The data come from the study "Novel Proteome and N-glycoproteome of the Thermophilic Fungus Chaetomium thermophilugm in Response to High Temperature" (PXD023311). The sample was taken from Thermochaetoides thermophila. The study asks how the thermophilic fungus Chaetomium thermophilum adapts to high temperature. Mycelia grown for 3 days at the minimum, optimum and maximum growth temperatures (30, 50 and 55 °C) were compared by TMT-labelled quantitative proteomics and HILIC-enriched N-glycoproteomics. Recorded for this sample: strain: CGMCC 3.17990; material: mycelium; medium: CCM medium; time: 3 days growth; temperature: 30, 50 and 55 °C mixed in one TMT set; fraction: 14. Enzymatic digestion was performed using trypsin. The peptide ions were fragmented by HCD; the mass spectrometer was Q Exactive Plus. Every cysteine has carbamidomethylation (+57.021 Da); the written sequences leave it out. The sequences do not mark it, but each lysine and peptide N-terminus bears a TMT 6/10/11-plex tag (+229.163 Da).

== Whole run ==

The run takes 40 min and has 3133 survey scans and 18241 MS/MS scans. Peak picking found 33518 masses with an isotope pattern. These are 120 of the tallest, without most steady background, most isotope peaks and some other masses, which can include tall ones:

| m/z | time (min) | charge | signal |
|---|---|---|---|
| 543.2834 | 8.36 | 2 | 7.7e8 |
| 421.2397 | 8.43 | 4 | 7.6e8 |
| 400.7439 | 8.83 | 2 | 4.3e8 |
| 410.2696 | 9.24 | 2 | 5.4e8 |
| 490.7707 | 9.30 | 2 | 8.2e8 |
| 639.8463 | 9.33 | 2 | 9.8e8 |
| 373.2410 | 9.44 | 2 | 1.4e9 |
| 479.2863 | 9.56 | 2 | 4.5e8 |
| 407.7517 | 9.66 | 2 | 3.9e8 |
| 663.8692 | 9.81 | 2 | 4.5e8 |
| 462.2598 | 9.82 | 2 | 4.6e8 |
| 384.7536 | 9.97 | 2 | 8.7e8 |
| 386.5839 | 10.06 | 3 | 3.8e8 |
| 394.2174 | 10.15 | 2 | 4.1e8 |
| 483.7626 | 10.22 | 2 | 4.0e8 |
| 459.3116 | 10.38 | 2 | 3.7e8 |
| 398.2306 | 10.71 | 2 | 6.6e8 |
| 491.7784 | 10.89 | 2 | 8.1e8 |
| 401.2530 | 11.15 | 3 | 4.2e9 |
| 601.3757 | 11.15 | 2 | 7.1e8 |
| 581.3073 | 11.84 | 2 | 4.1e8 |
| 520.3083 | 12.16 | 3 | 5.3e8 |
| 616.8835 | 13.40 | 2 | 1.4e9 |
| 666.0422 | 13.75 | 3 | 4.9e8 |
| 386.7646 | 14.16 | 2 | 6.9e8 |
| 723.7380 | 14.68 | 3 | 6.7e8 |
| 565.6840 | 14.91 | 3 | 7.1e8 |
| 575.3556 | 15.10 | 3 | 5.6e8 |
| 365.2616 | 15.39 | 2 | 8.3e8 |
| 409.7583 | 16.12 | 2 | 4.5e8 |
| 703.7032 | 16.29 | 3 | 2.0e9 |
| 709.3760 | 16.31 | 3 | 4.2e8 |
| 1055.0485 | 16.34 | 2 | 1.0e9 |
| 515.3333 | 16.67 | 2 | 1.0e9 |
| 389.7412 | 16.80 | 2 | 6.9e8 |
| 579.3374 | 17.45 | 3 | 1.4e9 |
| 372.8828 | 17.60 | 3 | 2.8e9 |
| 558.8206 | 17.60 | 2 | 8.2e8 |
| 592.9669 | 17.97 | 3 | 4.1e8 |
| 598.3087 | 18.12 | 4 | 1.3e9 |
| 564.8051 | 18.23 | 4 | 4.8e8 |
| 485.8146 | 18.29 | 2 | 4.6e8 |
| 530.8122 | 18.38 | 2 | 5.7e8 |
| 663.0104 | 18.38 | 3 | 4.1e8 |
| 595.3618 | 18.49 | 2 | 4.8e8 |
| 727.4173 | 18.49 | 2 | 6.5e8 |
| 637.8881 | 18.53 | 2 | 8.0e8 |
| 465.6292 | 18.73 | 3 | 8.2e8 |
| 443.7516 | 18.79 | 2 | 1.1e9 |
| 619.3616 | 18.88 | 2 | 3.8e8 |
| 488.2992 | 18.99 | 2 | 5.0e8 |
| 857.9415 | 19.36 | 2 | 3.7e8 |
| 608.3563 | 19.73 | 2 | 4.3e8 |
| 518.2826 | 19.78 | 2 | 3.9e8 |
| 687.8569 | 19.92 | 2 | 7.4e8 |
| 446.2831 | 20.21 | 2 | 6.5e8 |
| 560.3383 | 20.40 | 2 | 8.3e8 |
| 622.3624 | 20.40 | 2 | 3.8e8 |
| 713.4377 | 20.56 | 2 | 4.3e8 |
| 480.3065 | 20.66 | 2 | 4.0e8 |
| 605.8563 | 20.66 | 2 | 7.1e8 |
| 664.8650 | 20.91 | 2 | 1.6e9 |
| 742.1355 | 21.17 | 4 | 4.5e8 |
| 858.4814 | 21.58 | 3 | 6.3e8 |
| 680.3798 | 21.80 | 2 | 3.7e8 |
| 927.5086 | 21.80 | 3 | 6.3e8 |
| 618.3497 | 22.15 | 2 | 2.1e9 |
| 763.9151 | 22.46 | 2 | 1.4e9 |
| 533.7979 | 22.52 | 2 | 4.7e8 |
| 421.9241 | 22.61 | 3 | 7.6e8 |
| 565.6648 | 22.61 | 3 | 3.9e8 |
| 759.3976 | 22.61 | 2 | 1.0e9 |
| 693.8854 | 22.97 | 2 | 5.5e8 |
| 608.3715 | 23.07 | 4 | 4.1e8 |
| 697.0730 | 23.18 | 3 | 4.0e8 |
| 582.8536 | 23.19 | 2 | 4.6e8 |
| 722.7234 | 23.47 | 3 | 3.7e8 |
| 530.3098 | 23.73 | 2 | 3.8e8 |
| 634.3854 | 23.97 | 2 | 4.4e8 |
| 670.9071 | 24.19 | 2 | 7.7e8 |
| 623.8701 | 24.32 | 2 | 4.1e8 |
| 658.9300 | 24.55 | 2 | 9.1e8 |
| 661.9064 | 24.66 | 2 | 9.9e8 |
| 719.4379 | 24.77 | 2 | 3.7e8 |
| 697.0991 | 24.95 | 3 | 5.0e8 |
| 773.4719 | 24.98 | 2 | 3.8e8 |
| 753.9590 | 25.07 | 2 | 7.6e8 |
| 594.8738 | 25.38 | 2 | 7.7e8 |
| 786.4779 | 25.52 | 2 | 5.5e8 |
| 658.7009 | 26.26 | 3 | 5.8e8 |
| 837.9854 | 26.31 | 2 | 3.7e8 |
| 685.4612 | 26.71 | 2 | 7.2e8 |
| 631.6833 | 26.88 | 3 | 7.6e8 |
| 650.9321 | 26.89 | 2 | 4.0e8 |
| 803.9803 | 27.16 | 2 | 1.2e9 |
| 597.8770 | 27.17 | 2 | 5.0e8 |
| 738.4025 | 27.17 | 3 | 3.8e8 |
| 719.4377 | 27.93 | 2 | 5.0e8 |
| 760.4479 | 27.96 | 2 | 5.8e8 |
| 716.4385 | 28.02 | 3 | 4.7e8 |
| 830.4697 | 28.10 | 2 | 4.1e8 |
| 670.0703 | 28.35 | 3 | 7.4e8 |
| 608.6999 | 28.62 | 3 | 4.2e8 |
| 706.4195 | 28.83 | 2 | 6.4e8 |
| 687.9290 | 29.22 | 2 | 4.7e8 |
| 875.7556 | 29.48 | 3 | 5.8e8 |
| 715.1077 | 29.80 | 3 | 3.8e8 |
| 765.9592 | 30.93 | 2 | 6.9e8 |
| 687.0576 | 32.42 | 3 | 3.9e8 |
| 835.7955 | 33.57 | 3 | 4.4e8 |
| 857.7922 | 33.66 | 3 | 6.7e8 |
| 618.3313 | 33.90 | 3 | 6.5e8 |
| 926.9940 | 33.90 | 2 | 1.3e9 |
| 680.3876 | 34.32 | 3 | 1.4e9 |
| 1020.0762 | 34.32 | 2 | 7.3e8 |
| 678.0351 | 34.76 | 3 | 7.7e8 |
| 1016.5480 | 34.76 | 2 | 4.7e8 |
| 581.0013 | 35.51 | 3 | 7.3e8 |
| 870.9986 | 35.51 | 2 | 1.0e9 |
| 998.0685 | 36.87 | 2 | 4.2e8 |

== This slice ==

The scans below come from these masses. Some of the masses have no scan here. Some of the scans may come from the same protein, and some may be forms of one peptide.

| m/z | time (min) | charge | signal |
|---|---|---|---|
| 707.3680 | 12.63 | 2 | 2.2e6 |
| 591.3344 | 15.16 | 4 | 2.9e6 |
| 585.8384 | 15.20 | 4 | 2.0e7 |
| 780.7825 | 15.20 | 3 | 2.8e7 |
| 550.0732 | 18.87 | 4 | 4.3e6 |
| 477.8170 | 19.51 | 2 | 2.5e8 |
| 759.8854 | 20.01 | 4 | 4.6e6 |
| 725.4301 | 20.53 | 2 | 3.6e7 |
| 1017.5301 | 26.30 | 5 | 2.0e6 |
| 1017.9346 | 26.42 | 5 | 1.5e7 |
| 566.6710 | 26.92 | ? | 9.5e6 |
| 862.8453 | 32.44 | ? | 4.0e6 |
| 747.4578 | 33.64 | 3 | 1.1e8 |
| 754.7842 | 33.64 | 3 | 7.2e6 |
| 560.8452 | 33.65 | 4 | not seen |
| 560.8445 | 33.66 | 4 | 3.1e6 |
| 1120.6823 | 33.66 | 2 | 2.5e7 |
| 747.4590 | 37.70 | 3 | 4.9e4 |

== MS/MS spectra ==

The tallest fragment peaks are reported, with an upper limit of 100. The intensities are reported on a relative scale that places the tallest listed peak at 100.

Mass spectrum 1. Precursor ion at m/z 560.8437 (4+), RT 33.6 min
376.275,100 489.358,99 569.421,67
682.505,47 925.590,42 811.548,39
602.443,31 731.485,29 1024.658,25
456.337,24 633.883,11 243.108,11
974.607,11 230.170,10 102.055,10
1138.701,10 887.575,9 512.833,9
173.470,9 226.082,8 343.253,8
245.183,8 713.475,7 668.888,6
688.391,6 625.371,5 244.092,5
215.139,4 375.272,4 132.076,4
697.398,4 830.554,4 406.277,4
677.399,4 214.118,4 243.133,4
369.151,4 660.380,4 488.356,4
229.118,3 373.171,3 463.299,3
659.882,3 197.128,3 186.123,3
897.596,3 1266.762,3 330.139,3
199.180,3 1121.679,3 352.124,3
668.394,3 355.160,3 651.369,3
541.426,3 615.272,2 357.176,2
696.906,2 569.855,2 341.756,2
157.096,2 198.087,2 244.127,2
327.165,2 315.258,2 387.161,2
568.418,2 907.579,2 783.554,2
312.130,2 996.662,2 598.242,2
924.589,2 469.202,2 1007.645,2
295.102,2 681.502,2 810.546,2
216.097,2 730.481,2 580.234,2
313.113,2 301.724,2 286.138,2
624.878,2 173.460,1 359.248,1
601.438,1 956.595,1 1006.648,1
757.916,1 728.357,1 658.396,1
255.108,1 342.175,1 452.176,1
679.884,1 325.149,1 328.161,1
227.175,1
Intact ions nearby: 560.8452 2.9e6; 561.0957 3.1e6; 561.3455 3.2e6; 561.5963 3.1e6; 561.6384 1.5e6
Assignment: ILLLENVNQSGVEILK
Confidence: secure, 99%
Source protein: 2-oxoglutarate reductase (CTHT_0028080, G0S7G7, Chaetomium thermophilum)
Explained peaks: [(376.275, "y1"), (489.358, "y2"), (245.183, "y2++"), (602.443, "y3"), (301.724, "y3++"), (731.485, "y4"), (830.554, "y5"), (887.575, "y6"), (974.607, "y7"), (658.396, "y10++"), (343.253, "b1"), (456.337, "b2"), (569.421, "b3"), (682.505, "b4"), (811.548, "b5"), (925.590, "b6"), (1024.658, "b7"), (1138.701, "b8"), (1266.762, "b9"), (359.248, "y1-NH3"), (713.475, "y4-H2O"), (956.595, "y7-H2O"), (907.579, "b6-H2O"), (1006.648, "b7-H2O"), (1121.679, "b8-NH3"), (315.258, "a1"), (541.426, "a3"), (783.554, "a5"), (897.596, "a6"), (996.662, "a7"), (157.096, "internal-GV"), (186.123, "internal-NV-CO"), (198.087, "internal-QS-H2O"), (199.180, "internal-LL-CO"), (214.118, "internal-NV"), (215.139, "internal-LE-CO"), (216.097, "internal-QS"), (226.082, "internal-EN-H2O"), (227.175, "internal-LL"), (229.118, "internal-VE"), (243.108, "internal-NQ"), (243.133, "internal-LE"), (244.092, "internal-EN"), (244.127, "internal-SGV"), (286.138, "internal-GVE"), (312.130, "internal-NQS-H2O"), (328.161, "internal-NVN"), (330.139, "internal-NQS"), (342.175, "internal-VNQ"), (357.176, "internal-LEN"), (373.171, "internal-SGVE"), (387.161, "internal-NQSG"), (102.055, "Imm-E"), (230.170, "cleaved tag"), (1007.645, "b7-H2O isotope")]

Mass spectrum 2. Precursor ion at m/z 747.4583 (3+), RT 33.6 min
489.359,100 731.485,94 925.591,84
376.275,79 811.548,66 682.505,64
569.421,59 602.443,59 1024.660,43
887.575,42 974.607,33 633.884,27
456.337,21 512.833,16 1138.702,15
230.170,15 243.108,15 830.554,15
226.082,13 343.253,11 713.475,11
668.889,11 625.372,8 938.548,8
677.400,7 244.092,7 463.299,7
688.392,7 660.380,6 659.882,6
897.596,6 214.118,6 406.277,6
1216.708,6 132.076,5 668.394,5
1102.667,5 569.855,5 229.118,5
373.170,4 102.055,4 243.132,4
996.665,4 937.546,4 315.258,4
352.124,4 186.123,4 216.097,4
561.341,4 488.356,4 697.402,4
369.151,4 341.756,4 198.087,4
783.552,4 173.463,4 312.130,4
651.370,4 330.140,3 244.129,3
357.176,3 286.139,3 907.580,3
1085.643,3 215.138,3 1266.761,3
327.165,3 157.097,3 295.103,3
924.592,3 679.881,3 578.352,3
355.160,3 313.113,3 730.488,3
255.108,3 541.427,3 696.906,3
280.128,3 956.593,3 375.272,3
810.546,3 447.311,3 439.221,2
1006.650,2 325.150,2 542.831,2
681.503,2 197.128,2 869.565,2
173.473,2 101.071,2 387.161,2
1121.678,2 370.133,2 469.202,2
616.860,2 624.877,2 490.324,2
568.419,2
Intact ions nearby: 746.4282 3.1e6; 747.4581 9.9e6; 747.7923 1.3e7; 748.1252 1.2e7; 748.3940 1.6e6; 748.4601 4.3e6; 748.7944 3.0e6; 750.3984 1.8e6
The same neutral mass as scan 1, at another charge and at about the same time. Shared peaks include that scan's b9, y1, y2, y3, y4, y5, y6 and y7.
Assignment: ILLLENVNQSGVEILK
Confidence: secure, 99%
Source protein: 2-oxoglutarate reductase (CTHT_0028080, G0S7G7, Chaetomium thermophilum)
Explained peaks: [(376.275, "y1"), (489.359, "y2"), (602.443, "y3"), (731.485, "y4"), (830.554, "y5"), (887.575, "y6"), (974.607, "y7"), (1102.667, "y8"), (1216.708, "y9"), (343.253, "b1"), (456.337, "b2"), (569.421, "b3"), (682.505, "b4"), (811.548, "b5"), (925.591, "b6"), (1024.660, "b7"), (1138.702, "b8"), (1266.761, "b9"), (713.475, "y4-H2O"), (869.565, "y6-H2O"), (956.593, "y7-H2O"), (1085.643, "y8-NH3"), (542.831, "y8-H2O++"), (907.580, "b6-H2O"), (1006.650, "b7-H2O"), (1121.678, "b8-NH3"), (315.258, "a1"), (541.427, "a3"), (783.552, "a5"), (897.596, "a6"), (996.665, "a7"), (157.097, "internal-GV"), (186.123, "internal-NV-CO"), (198.087, "internal-QS-H2O"), (214.118, "internal-NV"), (215.138, "internal-LE-CO"), (216.097, "internal-QS"), (226.082, "internal-EN-H2O"), (229.118, "internal-VE"), (243.108, "internal-NQ"), (243.132, "internal-LE"), (244.092, "internal-EN"), (244.129, "internal-SGV"), (286.139, "internal-GVE"), (312.130, "internal-NQS-H2O"), (330.140, "internal-NQS"), (357.176, "internal-LEN"), (373.170, "internal-SGVE"), (387.161, "internal-NQSG"), (101.071, "Imm-Q"), (102.055, "Imm-E"), (230.170, "cleaved tag")]

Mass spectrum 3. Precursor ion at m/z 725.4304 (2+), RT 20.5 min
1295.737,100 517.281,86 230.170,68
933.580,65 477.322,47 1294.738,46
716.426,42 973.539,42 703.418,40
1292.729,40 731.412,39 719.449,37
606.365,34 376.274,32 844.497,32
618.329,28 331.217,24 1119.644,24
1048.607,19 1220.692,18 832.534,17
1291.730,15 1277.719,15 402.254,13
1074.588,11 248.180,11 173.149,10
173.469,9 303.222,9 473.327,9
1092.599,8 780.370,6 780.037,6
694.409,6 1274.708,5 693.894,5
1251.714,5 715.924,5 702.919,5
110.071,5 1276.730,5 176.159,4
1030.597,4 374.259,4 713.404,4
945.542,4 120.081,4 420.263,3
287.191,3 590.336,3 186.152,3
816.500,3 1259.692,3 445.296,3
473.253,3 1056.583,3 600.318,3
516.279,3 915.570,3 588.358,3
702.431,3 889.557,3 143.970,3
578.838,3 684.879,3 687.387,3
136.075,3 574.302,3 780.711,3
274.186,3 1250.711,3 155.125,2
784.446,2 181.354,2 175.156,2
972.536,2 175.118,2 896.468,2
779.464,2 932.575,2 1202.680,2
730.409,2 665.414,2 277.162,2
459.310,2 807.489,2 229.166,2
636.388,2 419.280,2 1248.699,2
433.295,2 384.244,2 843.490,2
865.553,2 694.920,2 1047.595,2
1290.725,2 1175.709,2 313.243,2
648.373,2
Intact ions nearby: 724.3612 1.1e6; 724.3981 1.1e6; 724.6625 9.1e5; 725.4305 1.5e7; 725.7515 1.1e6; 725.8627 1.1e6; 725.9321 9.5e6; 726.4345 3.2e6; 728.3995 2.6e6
Assignment: TADTLLETK
Confidence: secure, 99%
Source protein: EXPERA domain-containing protein (CTHT_0039650, G0S4C2, Chaetomium thermophilum)
Explained peaks: [(376.274, "y1"), (477.322, "y2"), (606.365, "y3"), (719.449, "y4"), (832.534, "y5"), (933.580, "y6"), (1048.607, "y7"), (1119.644, "y8"), (331.217, "b1"), (402.254, "b2"), (517.281, "b3"), (618.329, "b4"), (731.412, "b5"), (844.497, "b6"), (973.539, "b7"), (1074.588, "b8"), (459.310, "y2-H2O"), (588.358, "y3-H2O"), (915.570, "y6-H2O"), (1030.597, "y7-H2O"), (384.244, "b2-H2O"), (600.318, "b4-H2O"), (713.404, "b5-H2O"), (1056.583, "b8-H2O"), (303.222, "a1"), (374.259, "a2"), (590.336, "a4"), (703.418, "a5"), (816.500, "a6"), (945.542, "a7"), (716.426, "parent-H2O++"), (230.170, "cleaved tag")]

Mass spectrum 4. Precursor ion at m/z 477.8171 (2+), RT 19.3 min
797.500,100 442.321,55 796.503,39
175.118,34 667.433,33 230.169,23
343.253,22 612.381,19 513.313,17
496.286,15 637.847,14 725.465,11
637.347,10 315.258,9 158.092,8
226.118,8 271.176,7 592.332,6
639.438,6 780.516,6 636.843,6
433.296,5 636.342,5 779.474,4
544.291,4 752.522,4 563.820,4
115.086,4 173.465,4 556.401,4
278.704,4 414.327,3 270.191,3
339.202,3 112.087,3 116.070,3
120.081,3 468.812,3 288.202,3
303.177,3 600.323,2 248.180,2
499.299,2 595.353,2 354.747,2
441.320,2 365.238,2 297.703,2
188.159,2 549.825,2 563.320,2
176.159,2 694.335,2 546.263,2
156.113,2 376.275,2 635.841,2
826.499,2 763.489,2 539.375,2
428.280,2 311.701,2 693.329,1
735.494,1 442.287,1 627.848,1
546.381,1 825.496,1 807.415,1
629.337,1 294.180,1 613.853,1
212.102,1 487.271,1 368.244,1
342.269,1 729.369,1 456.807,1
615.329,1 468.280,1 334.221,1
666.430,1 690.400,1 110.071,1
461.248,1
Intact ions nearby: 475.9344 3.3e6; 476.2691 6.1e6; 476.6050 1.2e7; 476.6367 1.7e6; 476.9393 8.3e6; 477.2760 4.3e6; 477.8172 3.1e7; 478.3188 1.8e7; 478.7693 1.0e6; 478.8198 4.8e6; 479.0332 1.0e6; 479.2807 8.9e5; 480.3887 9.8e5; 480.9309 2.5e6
Assignment: LVPAGIR
Confidence: uncertain, 60%
Explained peaks: [(175.118, "y1"), (288.202, "y2"), (513.313, "y5"), (612.381, "y6"), (343.253, "b1"), (442.321, "b2"), (539.375, "b3"), (667.433, "b5"), (780.516, "b6"), (158.092, "y1-NH3"), (270.191, "y2-H2O"), (271.176, "y2-NH3"), (496.286, "y5-NH3"), (595.353, "y6-NH3"), (315.258, "a1"), (414.327, "a2"), (639.438, "a5"), (752.522, "a6"), (468.812, "parent-H2O++"), (226.118, "internal-PAG"), (339.202, "internal-PAGI"), (112.087, "Imm-R-NH3"), (230.169, "cleaved tag")]
Likely also present: EAGGAGGFDPNASIGK (4+, m/z 477.25): y1 376.275, y2 433.296, b3 487.271, b4 544.291, y3 546.381, b5 615.329, b7 729.369

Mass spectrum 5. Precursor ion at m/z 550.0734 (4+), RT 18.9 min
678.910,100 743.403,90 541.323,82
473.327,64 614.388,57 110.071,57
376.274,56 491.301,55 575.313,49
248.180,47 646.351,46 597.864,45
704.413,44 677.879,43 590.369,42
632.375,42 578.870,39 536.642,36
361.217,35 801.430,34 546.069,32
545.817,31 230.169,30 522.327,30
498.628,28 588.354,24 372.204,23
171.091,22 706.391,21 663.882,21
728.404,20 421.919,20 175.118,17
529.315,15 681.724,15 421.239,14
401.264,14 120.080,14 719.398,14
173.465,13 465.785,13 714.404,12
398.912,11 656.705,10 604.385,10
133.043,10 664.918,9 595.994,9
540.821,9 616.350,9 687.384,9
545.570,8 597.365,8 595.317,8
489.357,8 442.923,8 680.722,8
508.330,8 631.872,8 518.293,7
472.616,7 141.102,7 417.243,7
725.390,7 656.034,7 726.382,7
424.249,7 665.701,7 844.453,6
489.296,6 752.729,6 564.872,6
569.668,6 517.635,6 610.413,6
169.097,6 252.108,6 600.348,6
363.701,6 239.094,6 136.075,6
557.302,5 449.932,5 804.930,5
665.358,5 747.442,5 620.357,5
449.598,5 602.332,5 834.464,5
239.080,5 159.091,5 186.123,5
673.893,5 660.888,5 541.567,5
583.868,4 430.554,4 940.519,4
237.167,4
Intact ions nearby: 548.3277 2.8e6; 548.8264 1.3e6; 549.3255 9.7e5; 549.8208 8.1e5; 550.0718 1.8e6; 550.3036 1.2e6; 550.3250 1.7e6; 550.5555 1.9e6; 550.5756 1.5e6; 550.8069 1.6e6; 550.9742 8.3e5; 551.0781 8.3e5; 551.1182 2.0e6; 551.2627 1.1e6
Assignment: KVN(deam)EILAEHNVDK
Confidence: secure, 98%
Source protein: 2-oxoglutarate reductase (CTHT_0028080, G0S7G7, Chaetomium thermophilum)
Explained peaks: [(376.274, "y1"), (491.301, "y2"), (590.369, "y3"), (704.413, "y4"), (421.239, "y5++"), (401.264, "b3++"), (465.785, "b4++"), (522.327, "b5++"), (578.870, "b6++"), (614.388, "b7++"), (678.910, "b8++"), (747.442, "b9++"), (498.628, "b9+++"), (536.642, "b10+++"), (569.668, "b11+++"), (687.384, "y4-NH3"), (545.570, "parent-H2O++++"), (545.817, "parent-NH3++++"), (110.071, "Imm-H"), (230.169, "cleaved tag"), (546.069, "parent-NH3++++ isotope")]

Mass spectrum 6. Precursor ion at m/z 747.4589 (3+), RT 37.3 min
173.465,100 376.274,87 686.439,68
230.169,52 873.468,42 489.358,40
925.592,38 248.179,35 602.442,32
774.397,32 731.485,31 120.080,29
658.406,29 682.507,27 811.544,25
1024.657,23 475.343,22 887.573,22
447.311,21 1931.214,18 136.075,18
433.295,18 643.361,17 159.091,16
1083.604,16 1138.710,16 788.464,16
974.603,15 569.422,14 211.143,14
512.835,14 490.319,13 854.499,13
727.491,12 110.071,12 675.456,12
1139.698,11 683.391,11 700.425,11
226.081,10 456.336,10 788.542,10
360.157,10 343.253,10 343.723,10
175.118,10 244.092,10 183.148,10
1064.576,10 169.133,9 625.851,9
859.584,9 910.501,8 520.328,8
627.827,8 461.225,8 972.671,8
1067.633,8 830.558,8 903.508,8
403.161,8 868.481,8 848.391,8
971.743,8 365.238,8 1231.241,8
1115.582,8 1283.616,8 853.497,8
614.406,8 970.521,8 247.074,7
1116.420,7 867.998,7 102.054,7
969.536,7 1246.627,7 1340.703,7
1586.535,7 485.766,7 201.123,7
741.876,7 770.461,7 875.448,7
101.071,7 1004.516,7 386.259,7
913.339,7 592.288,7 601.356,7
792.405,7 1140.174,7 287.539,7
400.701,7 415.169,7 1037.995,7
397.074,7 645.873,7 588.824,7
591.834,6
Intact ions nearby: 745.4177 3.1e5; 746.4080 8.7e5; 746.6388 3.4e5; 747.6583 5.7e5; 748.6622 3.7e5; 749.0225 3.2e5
Same precursor as scan 2, but 4 min later. Recurring here: that scan's b8, y1, y2, y3, y4, y5, y6 and y7.
Assignment: ILLLENVNQSGVEILK
Confidence: secure, 99%
Source protein: 2-oxoglutarate reductase (CTHT_0028080, G0S7G7, Chaetomium thermophilum)
Explained peaks: [(376.274, "y1"), (489.358, "y2"), (602.442, "y3"), (731.485, "y4"), (830.558, "y5"), (887.573, "y6"), (974.603, "y7"), (343.253, "b1"), (456.336, "b2"), (569.422, "b3"), (682.507, "b4"), (811.544, "b5"), (925.592, "b6"), (1024.657, "b7"), (1138.710, "b8"), (101.071, "Imm-Q"), (102.054, "Imm-E"), (230.169, "cleaved tag")]

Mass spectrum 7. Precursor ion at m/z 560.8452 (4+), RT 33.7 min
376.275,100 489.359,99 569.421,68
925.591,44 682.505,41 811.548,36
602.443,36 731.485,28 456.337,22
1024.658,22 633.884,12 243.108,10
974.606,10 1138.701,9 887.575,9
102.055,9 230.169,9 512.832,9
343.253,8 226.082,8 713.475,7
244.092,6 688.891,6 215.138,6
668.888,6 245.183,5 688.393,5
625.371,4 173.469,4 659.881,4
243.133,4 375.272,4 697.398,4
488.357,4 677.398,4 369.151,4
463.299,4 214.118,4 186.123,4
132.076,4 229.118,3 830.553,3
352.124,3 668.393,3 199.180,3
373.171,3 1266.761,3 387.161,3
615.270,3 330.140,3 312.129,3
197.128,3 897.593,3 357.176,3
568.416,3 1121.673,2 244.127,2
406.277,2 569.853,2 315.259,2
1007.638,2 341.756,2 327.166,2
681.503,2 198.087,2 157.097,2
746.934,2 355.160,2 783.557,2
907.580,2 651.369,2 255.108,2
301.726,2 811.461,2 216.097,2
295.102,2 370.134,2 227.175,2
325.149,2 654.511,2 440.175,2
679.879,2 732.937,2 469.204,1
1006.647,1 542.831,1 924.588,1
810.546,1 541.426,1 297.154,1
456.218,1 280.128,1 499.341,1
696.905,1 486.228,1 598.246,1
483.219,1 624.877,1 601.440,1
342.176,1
The same neutral mass as scan 2, in a different charge state and at about the same time. The peaks in common include scan 2's b9, y1, y2, y3, y4, y5, y6 and y7.
Assignment: ILLLENVNQSGVEILK
Confidence: secure, 99%
Source protein: 2-oxoglutarate reductase (CTHT_0028080, G0S7G7, Chaetomium thermophilum)
Explained peaks: [(376.275, "y1"), (489.359, "y2"), (245.183, "y2++"), (602.443, "y3"), (301.726, "y3++"), (731.485, "y4"), (830.553, "y5"), (887.575, "y6"), (974.606, "y7"), (343.253, "b1"), (456.337, "b2"), (569.421, "b3"), (682.505, "b4"), (811.548, "b5"), (925.591, "b6"), (1024.658, "b7"), (1138.701, "b8"), (1266.761, "b9"), (713.475, "y4-H2O"), (542.831, "y8-H2O++"), (907.580, "b6-H2O"), (1006.647, "b7-H2O"), (1007.638, "b7-NH3"), (1121.673, "b8-NH3"), (315.259, "a1"), (541.426, "a3"), (654.511, "a4"), (783.557, "a5"), (897.593, "a6"), (157.097, "internal-GV"), (186.123, "internal-NV-CO"), (198.087, "internal-QS-H2O"), (199.180, "internal-LL-CO"), (214.118, "internal-NV"), (215.138, "internal-LE-CO"), (216.097, "internal-QS"), (226.082, "internal-EN-H2O"), (227.175, "internal-LL"), (229.118, "internal-VE"), (243.108, "internal-NQ"), (243.133, "internal-LE"), (244.092, "internal-EN"), (244.127, "internal-SGV"), (312.129, "internal-NQS-H2O"), (330.140, "internal-NQS"), (342.176, "internal-VNQ"), (357.176, "internal-LEN"), (373.171, "internal-SGVE"), (387.161, "internal-NQSG"), (456.218, "internal-NVNQ"), (102.055, "Imm-E"), (230.169, "cleaved tag")]

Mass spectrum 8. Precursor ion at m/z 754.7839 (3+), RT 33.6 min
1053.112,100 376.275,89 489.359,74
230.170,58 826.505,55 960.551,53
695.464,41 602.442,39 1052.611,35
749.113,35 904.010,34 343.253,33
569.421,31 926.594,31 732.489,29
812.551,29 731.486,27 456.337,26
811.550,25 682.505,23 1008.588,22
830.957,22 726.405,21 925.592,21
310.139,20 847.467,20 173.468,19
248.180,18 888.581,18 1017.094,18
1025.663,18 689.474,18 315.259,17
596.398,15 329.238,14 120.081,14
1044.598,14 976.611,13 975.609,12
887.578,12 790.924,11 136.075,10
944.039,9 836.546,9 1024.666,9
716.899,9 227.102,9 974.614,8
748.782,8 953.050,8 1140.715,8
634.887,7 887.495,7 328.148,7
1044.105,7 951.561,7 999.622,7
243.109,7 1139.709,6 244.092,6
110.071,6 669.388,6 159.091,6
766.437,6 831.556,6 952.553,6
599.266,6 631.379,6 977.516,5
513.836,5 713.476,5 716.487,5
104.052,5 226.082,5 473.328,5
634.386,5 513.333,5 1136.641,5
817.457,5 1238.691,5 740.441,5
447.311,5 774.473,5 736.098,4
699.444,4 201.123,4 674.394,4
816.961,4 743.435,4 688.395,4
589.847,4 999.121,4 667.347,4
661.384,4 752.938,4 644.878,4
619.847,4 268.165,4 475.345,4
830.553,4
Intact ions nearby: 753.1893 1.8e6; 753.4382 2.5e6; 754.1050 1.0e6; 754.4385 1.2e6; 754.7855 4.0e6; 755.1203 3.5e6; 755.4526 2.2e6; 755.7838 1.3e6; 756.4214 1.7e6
Assignment: unknown

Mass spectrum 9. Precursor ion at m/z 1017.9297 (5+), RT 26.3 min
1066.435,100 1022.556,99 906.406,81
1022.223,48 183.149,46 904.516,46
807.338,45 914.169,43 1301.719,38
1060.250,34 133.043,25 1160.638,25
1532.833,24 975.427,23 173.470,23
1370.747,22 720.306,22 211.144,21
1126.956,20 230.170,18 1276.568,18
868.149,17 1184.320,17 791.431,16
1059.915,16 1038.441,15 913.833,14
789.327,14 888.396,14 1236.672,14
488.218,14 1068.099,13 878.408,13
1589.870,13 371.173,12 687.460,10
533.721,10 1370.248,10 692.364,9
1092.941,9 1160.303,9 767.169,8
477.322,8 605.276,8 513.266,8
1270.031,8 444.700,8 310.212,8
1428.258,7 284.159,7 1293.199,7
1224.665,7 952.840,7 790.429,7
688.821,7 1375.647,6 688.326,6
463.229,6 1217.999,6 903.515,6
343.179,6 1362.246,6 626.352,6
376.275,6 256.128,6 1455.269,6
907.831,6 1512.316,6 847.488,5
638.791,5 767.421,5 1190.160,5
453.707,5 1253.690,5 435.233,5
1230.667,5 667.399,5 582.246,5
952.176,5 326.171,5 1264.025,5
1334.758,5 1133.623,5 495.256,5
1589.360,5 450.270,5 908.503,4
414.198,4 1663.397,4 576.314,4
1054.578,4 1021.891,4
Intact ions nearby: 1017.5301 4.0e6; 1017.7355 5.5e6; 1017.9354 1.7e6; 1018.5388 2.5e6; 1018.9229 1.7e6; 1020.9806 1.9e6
Assignment: EMDDSVCPIVGTATTVLPLDHPQLEGKEEEKECPITK isolated at M+3
Confidence: probable, 90%
Competing matches: EMDDSVCPIVGTATTVLPLDHPQ(deam)LEGKEEEKECPITK isolated at M+2, outside chance, 5%
A deamidated peptide is hard to tell from a heavier isotope of the unmodified one.
Source protein: Uncharacterized protein (CTHT_0019290, G0S315, Chaetomium thermophilum)
Explained peaks for the first candidate: [(376.275, "y1"), (477.322, "y2"), (687.460, "y4"), (847.488, "y5"), (667.399, "y7++"), (1068.099, "y12++"), (1301.719, "y16++"), (868.149, "y16+++"), (1370.248, "y17++"), (913.833, "y17+++"), (952.176, "y18+++"), (1532.833, "y20++"), (1022.223, "y20+++"), (1589.360, "y21++"), (1059.915, "y21+++"), (1092.941, "y22+++"), (1160.303, "y24+++"), (1236.672, "y27+++"), (605.276, "b3"), (720.306, "b4"), (807.338, "b5"), (906.406, "b6"), (1066.435, "b7"), (1276.568, "b9"), (1375.647, "b10"), (1293.199, "y16-NH3++"), (789.327, "b5-H2O"), (888.396, "b6-H2O"), (878.408, "a6"), (1038.441, "a7"), (183.149, "internal-PI-CO"), (211.144, "internal-PI"), (310.212, "internal-PIV"), (326.171, "internal-PLD"), (371.173, "internal-CPI"), (463.229, "internal-PLDH"), (133.043, "Imm-C(cam)"), (230.170, "cleaved tag"), (914.169, "y17+++ isotope"), (1022.556, "y20+++ isotope"), (1060.250, "y21+++ isotope"), (1160.638, "y24+++ isotope"), (1370.747, "y17++ isotope"), (1589.870, "y21++ isotope")]

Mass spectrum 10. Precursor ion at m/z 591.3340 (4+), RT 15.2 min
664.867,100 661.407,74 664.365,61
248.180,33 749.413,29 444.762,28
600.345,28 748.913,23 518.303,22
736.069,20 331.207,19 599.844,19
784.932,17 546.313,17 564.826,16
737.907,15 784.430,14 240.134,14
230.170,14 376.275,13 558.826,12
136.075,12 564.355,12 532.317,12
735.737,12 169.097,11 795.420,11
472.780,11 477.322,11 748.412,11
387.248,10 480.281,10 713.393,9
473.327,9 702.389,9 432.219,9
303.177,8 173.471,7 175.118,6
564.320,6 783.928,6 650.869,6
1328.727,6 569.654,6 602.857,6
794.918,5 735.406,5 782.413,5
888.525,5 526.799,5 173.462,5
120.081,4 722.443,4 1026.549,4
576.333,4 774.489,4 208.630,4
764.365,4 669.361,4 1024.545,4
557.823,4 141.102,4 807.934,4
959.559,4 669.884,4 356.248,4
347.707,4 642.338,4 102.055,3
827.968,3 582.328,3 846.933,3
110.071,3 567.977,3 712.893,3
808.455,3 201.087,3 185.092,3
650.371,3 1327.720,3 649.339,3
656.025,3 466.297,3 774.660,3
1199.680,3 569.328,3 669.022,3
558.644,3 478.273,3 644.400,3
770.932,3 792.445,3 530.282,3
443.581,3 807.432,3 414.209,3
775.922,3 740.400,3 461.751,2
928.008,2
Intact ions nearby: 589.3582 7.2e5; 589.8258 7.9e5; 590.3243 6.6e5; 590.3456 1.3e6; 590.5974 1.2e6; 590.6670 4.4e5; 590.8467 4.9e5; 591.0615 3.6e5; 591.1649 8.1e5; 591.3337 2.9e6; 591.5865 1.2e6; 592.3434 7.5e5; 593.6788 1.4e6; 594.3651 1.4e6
Assignment: not identified

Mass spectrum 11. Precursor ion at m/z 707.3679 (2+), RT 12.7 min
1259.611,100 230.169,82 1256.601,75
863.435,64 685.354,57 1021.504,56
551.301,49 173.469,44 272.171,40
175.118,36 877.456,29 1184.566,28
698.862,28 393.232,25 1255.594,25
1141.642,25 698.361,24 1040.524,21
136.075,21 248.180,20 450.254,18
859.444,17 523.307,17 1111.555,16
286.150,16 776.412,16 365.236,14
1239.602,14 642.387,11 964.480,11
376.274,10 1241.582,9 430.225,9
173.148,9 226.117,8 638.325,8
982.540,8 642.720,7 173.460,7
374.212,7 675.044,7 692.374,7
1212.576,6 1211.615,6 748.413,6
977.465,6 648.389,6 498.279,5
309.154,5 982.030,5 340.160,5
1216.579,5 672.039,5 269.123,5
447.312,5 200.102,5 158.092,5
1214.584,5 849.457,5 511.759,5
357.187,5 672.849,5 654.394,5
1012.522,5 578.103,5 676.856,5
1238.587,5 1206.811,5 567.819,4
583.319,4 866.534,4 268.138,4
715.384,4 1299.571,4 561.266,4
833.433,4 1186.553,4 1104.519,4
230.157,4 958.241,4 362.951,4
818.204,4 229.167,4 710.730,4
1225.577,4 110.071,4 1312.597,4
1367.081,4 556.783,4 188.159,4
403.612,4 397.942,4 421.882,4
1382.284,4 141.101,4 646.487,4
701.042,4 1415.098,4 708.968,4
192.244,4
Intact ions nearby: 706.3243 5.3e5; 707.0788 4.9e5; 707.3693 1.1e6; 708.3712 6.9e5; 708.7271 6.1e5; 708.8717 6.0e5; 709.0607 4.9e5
Assignment: YGTPQTYAQR
Confidence: secure, 99%
Source protein: Uncharacterized protein (CTHT_0000870, G0RYX0, Chaetomium thermophilum)
Explained peaks: [(175.118, "y1"), (374.212, "y3"), (638.325, "y5"), (863.435, "y7"), (964.480, "y8"), (1021.504, "y9"), (393.232, "b1"), (450.254, "b2"), (551.301, "b3"), (776.412, "b5"), (877.456, "b6"), (1040.524, "b7"), (1111.555, "b8"), (158.092, "y1-NH3"), (286.150, "y2-NH3"), (357.187, "y3-NH3"), (859.444, "b6-H2O"), (365.236, "a1"), (523.307, "a3"), (748.413, "a5"), (1012.522, "a7"), (698.361, "parent-H2O++"), (698.862, "parent-NH3++"), (561.266, "internal-PQTYA"), (136.075, "Imm-Y"), (230.169, "cleaved tag")]

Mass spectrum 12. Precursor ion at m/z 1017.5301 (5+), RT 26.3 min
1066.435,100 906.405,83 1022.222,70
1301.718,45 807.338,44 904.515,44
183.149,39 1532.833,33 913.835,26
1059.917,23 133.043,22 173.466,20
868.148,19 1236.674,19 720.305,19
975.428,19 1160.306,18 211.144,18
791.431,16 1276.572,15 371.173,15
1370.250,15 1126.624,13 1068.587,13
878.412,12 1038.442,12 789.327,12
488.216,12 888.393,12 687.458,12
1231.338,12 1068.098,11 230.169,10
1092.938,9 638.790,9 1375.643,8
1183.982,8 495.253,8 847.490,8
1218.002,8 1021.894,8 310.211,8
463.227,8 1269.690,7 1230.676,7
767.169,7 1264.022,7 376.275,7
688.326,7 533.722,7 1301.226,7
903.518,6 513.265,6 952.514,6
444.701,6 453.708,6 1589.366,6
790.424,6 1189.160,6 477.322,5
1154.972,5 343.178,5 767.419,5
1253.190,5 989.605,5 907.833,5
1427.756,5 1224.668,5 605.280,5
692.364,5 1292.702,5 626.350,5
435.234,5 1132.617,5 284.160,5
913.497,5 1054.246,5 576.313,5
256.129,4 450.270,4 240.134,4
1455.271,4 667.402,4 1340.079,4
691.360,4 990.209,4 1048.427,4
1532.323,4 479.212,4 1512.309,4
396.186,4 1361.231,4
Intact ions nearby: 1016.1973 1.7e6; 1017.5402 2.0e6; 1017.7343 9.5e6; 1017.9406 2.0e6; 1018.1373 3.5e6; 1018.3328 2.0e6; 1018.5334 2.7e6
Assignment: EMDDSVCPIVGTATTVLPLDHPQLEGKEEEKECPITK isolated at M+1
Confidence: secure, 99%
Source protein: Uncharacterized protein (CTHT_0019290, G0S315, Chaetomium thermophilum)
Explained peaks: [(376.275, "y1"), (477.322, "y2"), (687.458, "y4"), (847.490, "y5"), (667.402, "y7++"), (1068.098, "y12++"), (1132.617, "y13++"), (1189.160, "y14++"), (1253.190, "y15++"), (1301.718, "y16++"), (868.148, "y16+++"), (1370.250, "y17++"), (913.835, "y17+++"), (1427.756, "y18++"), (1532.833, "y20++"), (1022.222, "y20+++"), (1589.366, "y21++"), (1059.917, "y21+++"), (1092.938, "y22+++"), (1126.624, "y23+++"), (1160.306, "y24+++"), (1183.982, "y25+++"), (1236.674, "y27+++"), (1269.690, "y28+++"), (605.280, "b3"), (720.305, "b4"), (807.338, "b5"), (906.405, "b6"), (1066.435, "b7"), (1276.572, "b9"), (1375.643, "b10"), (1292.702, "y16-H2O++"), (1361.231, "y17-H2O++"), (789.327, "b5-H2O"), (888.393, "b6-H2O"), (1048.427, "b7-H2O"), (878.412, "a6"), (1038.442, "a7"), (183.149, "internal-PI-CO"), (211.144, "internal-PI"), (310.211, "internal-PIV"), (371.173, "internal-CPI"), (463.227, "internal-PLDH"), (133.043, "Imm-C(cam)"), (230.169, "cleaved tag")]

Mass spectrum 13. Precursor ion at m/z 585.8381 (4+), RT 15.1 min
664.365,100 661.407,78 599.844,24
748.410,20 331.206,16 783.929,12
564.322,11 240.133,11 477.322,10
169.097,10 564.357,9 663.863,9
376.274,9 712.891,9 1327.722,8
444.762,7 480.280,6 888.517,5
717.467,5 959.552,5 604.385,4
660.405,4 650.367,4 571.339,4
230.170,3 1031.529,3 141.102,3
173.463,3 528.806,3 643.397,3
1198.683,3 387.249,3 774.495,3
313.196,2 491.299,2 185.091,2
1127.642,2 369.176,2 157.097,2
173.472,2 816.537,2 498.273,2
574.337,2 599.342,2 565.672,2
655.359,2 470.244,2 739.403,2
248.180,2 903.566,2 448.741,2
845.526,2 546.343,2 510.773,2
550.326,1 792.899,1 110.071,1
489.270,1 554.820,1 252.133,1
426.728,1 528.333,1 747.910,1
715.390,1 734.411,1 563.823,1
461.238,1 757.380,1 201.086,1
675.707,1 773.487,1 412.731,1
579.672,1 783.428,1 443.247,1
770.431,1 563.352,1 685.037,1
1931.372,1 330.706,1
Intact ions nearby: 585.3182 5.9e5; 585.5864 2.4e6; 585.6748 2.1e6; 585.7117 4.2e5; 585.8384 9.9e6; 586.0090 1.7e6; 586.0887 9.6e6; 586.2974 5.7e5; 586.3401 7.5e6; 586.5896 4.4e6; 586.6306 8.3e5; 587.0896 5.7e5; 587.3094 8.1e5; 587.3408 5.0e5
Assignment: KADDAPAAEPAALPSTK
Confidence: secure, 99%
Source protein: thioredoxin-dependent peroxiredoxin (CTHT_0063520, G0SEF1, Chaetomium thermophilum)
Explained peaks: [(376.274, "y1"), (477.322, "y2"), (564.357, "y3"), (661.407, "y4"), (331.206, "y4++"), (774.495, "y5"), (845.526, "y6"), (773.487, "b3"), (387.249, "b3++"), (888.517, "b4"), (444.762, "b4++"), (959.552, "b5"), (480.280, "b5++"), (528.806, "b6++"), (1127.642, "b7"), (564.322, "b7++"), (1198.683, "b8"), (599.844, "b8++"), (1327.722, "b9"), (664.365, "b9++"), (712.891, "b10++"), (748.410, "b11++"), (783.929, "b12++"), (546.343, "y3-H2O"), (643.397, "y4-H2O"), (655.359, "b9-H2O++"), (739.403, "b11-H2O++"), (141.102, "internal-AP-CO"), (157.097, "internal-PS-CO"), (169.097, "internal-AP"), (185.091, "internal-PS"), (201.086, "internal-AE"), (240.133, "internal-APA"), (369.176, "internal-PAAE"), (230.170, "cleaved tag")]

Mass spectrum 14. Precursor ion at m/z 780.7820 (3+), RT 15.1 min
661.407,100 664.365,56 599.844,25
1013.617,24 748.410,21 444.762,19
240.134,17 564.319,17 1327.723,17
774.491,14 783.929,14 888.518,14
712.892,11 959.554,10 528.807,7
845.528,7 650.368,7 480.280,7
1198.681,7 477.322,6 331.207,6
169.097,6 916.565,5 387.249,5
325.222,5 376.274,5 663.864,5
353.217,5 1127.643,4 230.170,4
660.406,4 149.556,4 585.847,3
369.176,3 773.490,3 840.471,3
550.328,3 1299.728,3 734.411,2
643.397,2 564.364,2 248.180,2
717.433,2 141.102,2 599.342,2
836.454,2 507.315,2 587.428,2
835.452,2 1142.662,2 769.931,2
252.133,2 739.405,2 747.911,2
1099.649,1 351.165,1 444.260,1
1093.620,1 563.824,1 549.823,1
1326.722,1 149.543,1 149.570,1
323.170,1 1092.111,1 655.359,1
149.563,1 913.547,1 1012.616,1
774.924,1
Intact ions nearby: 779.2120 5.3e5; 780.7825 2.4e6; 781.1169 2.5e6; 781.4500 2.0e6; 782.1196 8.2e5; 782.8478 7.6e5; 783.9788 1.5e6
The same neutral mass as scan 13, at another charge and at about the same time. Shared peaks include scan 13's b11++, b12++, y1, y2, y4, y4++, y5 and y6.
Assignment: KADDAPAAEPAALPSTK
Confidence: secure, 99%
Source protein: thioredoxin-dependent peroxiredoxin (CTHT_0063520, G0SEF1, Chaetomium thermophilum)
Explained peaks: [(376.274, "y1"), (477.322, "y2"), (661.407, "y4"), (331.207, "y4++"), (774.491, "y5"), (845.528, "y6"), (916.565, "y7"), (1013.617, "y8"), (507.315, "y8++"), (1142.662, "y9"), (587.428, "b1"), (773.490, "b3"), (387.249, "b3++"), (888.518, "b4"), (444.762, "b4++"), (959.554, "b5"), (480.280, "b5++"), (528.807, "b6++"), (1127.643, "b7"), (1198.681, "b8"), (599.844, "b8++"), (1327.723, "b9"), (664.365, "b9++"), (712.892, "b10++"), (748.410, "b11++"), (783.929, "b12++"), (840.471, "b13++"), (643.397, "y4-H2O"), (655.359, "b9-H2O++"), (739.405, "b11-H2O++"), (774.924, "b12-H2O++"), (1099.649, "a7"), (1299.728, "a9"), (141.102, "internal-AP-CO"), (169.097, "internal-AP"), (240.134, "internal-APA"), (353.217, "internal-PAAL"), (369.176, "internal-PAAE"), (230.170, "cleaved tag")]

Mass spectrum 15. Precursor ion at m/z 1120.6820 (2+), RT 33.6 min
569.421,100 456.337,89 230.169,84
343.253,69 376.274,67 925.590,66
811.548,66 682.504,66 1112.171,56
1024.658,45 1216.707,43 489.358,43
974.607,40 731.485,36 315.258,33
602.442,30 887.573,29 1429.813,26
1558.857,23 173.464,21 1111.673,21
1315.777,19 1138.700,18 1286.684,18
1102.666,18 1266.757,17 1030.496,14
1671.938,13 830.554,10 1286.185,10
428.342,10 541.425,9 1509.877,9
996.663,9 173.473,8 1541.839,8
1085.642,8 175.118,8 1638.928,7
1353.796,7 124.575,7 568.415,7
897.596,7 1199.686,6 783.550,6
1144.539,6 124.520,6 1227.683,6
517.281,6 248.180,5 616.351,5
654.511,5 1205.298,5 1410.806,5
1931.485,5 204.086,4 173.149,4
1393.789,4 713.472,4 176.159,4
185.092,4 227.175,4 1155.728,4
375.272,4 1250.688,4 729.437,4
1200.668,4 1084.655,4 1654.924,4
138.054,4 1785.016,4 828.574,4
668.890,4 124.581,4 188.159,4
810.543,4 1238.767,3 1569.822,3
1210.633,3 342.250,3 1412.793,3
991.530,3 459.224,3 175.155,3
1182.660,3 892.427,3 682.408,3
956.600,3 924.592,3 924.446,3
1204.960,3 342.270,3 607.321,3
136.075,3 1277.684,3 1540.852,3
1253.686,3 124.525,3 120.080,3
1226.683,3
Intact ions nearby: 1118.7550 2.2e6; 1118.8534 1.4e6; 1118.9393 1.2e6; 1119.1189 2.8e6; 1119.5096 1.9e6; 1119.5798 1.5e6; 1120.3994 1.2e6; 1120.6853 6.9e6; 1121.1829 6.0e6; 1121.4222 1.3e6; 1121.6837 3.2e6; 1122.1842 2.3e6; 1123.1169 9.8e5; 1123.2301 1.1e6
Same neutral mass as scan 7, at another charge and at about the same time. The peaks in common include that scan's b9, y1, y2, y3, y4, y5, y6 and y7.
Assignment: ILLLENVNQSGVEILK
Confidence: secure, 99%
Source protein: 2-oxoglutarate reductase (CTHT_0028080, G0S7G7, Chaetomium thermophilum)
Explained peaks: [(376.274, "y1"), (489.358, "y2"), (602.442, "y3"), (731.485, "y4"), (830.554, "y5"), (887.573, "y6"), (974.607, "y7"), (1102.666, "y8"), (1216.707, "y9"), (1315.777, "y10"), (1429.813, "y11"), (1558.857, "y12"), (1671.938, "y13"), (1785.016, "y14"), (343.253, "b1"), (456.337, "b2"), (569.421, "b3"), (682.504, "b4"), (811.548, "b5"), (925.590, "b6"), (1024.658, "b7"), (1138.700, "b8"), (1266.757, "b9"), (1353.796, "b10"), (1410.806, "b11"), (1509.877, "b12"), (1638.928, "b13"), (713.472, "y4-H2O"), (956.600, "y7-H2O"), (1084.655, "y8-H2O"), (1085.642, "y8-NH3"), (1199.686, "y9-NH3"), (1412.793, "y11-NH3"), (1540.852, "y12-H2O"), (1541.839, "y12-NH3"), (1654.924, "y13-NH3"), (1393.789, "b11-NH3"), (315.258, "a1"), (428.342, "a2"), (541.425, "a3"), (654.511, "a4"), (783.550, "a5"), (897.596, "a6"), (996.663, "a7"), (1238.767, "a9"), (1111.673, "parent-H2O++"), (1112.171, "parent-NH3++"), (227.175, "internal-LL"), (230.169, "cleaved tag")]

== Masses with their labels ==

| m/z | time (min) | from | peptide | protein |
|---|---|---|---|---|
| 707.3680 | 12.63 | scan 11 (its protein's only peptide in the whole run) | YGTPQTYAQR | Uncharacterized protein (G0RYX0) (rests on one peptide) |
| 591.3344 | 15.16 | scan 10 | no label | - |
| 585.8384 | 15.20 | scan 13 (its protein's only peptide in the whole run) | KADDAPAAEPAALPSTK | thioredoxin-dependent peroxiredoxin (G0SEF1) (rests on one peptide) |
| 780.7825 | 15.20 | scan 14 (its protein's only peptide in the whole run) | KADDAPAAEPAALPSTK | thioredoxin-dependent peroxiredoxin (G0SEF1) (rests on one peptide) |
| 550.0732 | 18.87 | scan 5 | KVN(deam)EILAEHNVDK | 2-oxoglutarate reductase (G0S7G7) |
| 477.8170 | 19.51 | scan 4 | LVPAGIR (uncertain) | - |
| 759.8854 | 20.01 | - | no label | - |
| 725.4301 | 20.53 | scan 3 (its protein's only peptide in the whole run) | TADTLLETK | EXPERA domain-containing protein (G0S4C2) (rests on one peptide) |
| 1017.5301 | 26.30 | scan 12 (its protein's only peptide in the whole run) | EMDDSVCPIVGTATTVLPLDHPQLEGKEEEKECPITK isolated at M+1 | Uncharacterized protein (G0S315) (rests on one peptide) |
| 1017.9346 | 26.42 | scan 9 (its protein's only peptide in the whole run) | EMDDSVCPIVGTATTVLPLDHPQLEGKEEEKECPITK isolated at M+3 | Uncharacterized protein (G0S315) (rests on one peptide) |
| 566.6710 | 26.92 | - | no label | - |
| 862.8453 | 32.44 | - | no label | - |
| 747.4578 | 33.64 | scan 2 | ILLLENVNQSGVEILK | 2-oxoglutarate reductase (G0S7G7) |
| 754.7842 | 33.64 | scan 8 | no label | - |
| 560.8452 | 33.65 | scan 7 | ILLLENVNQSGVEILK | 2-oxoglutarate reductase (G0S7G7) |
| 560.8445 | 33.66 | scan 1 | ILLLENVNQSGVEILK | 2-oxoglutarate reductase (G0S7G7) |
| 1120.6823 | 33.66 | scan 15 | ILLLENVNQSGVEILK | 2-oxoglutarate reductase (G0S7G7) |
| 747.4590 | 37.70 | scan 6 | ILLLENVNQSGVEILK | 2-oxoglutarate reductase (G0S7G7) |

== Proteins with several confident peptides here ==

- Scans 1, 2, 5, 6, 7 and 15: 2 peptides of 2-oxoglutarate reductase (CTHT_0028080, G0S7G7, Chaetomium thermophilum). These scans cover residues 68-83 and 419-431 of its 475 residues.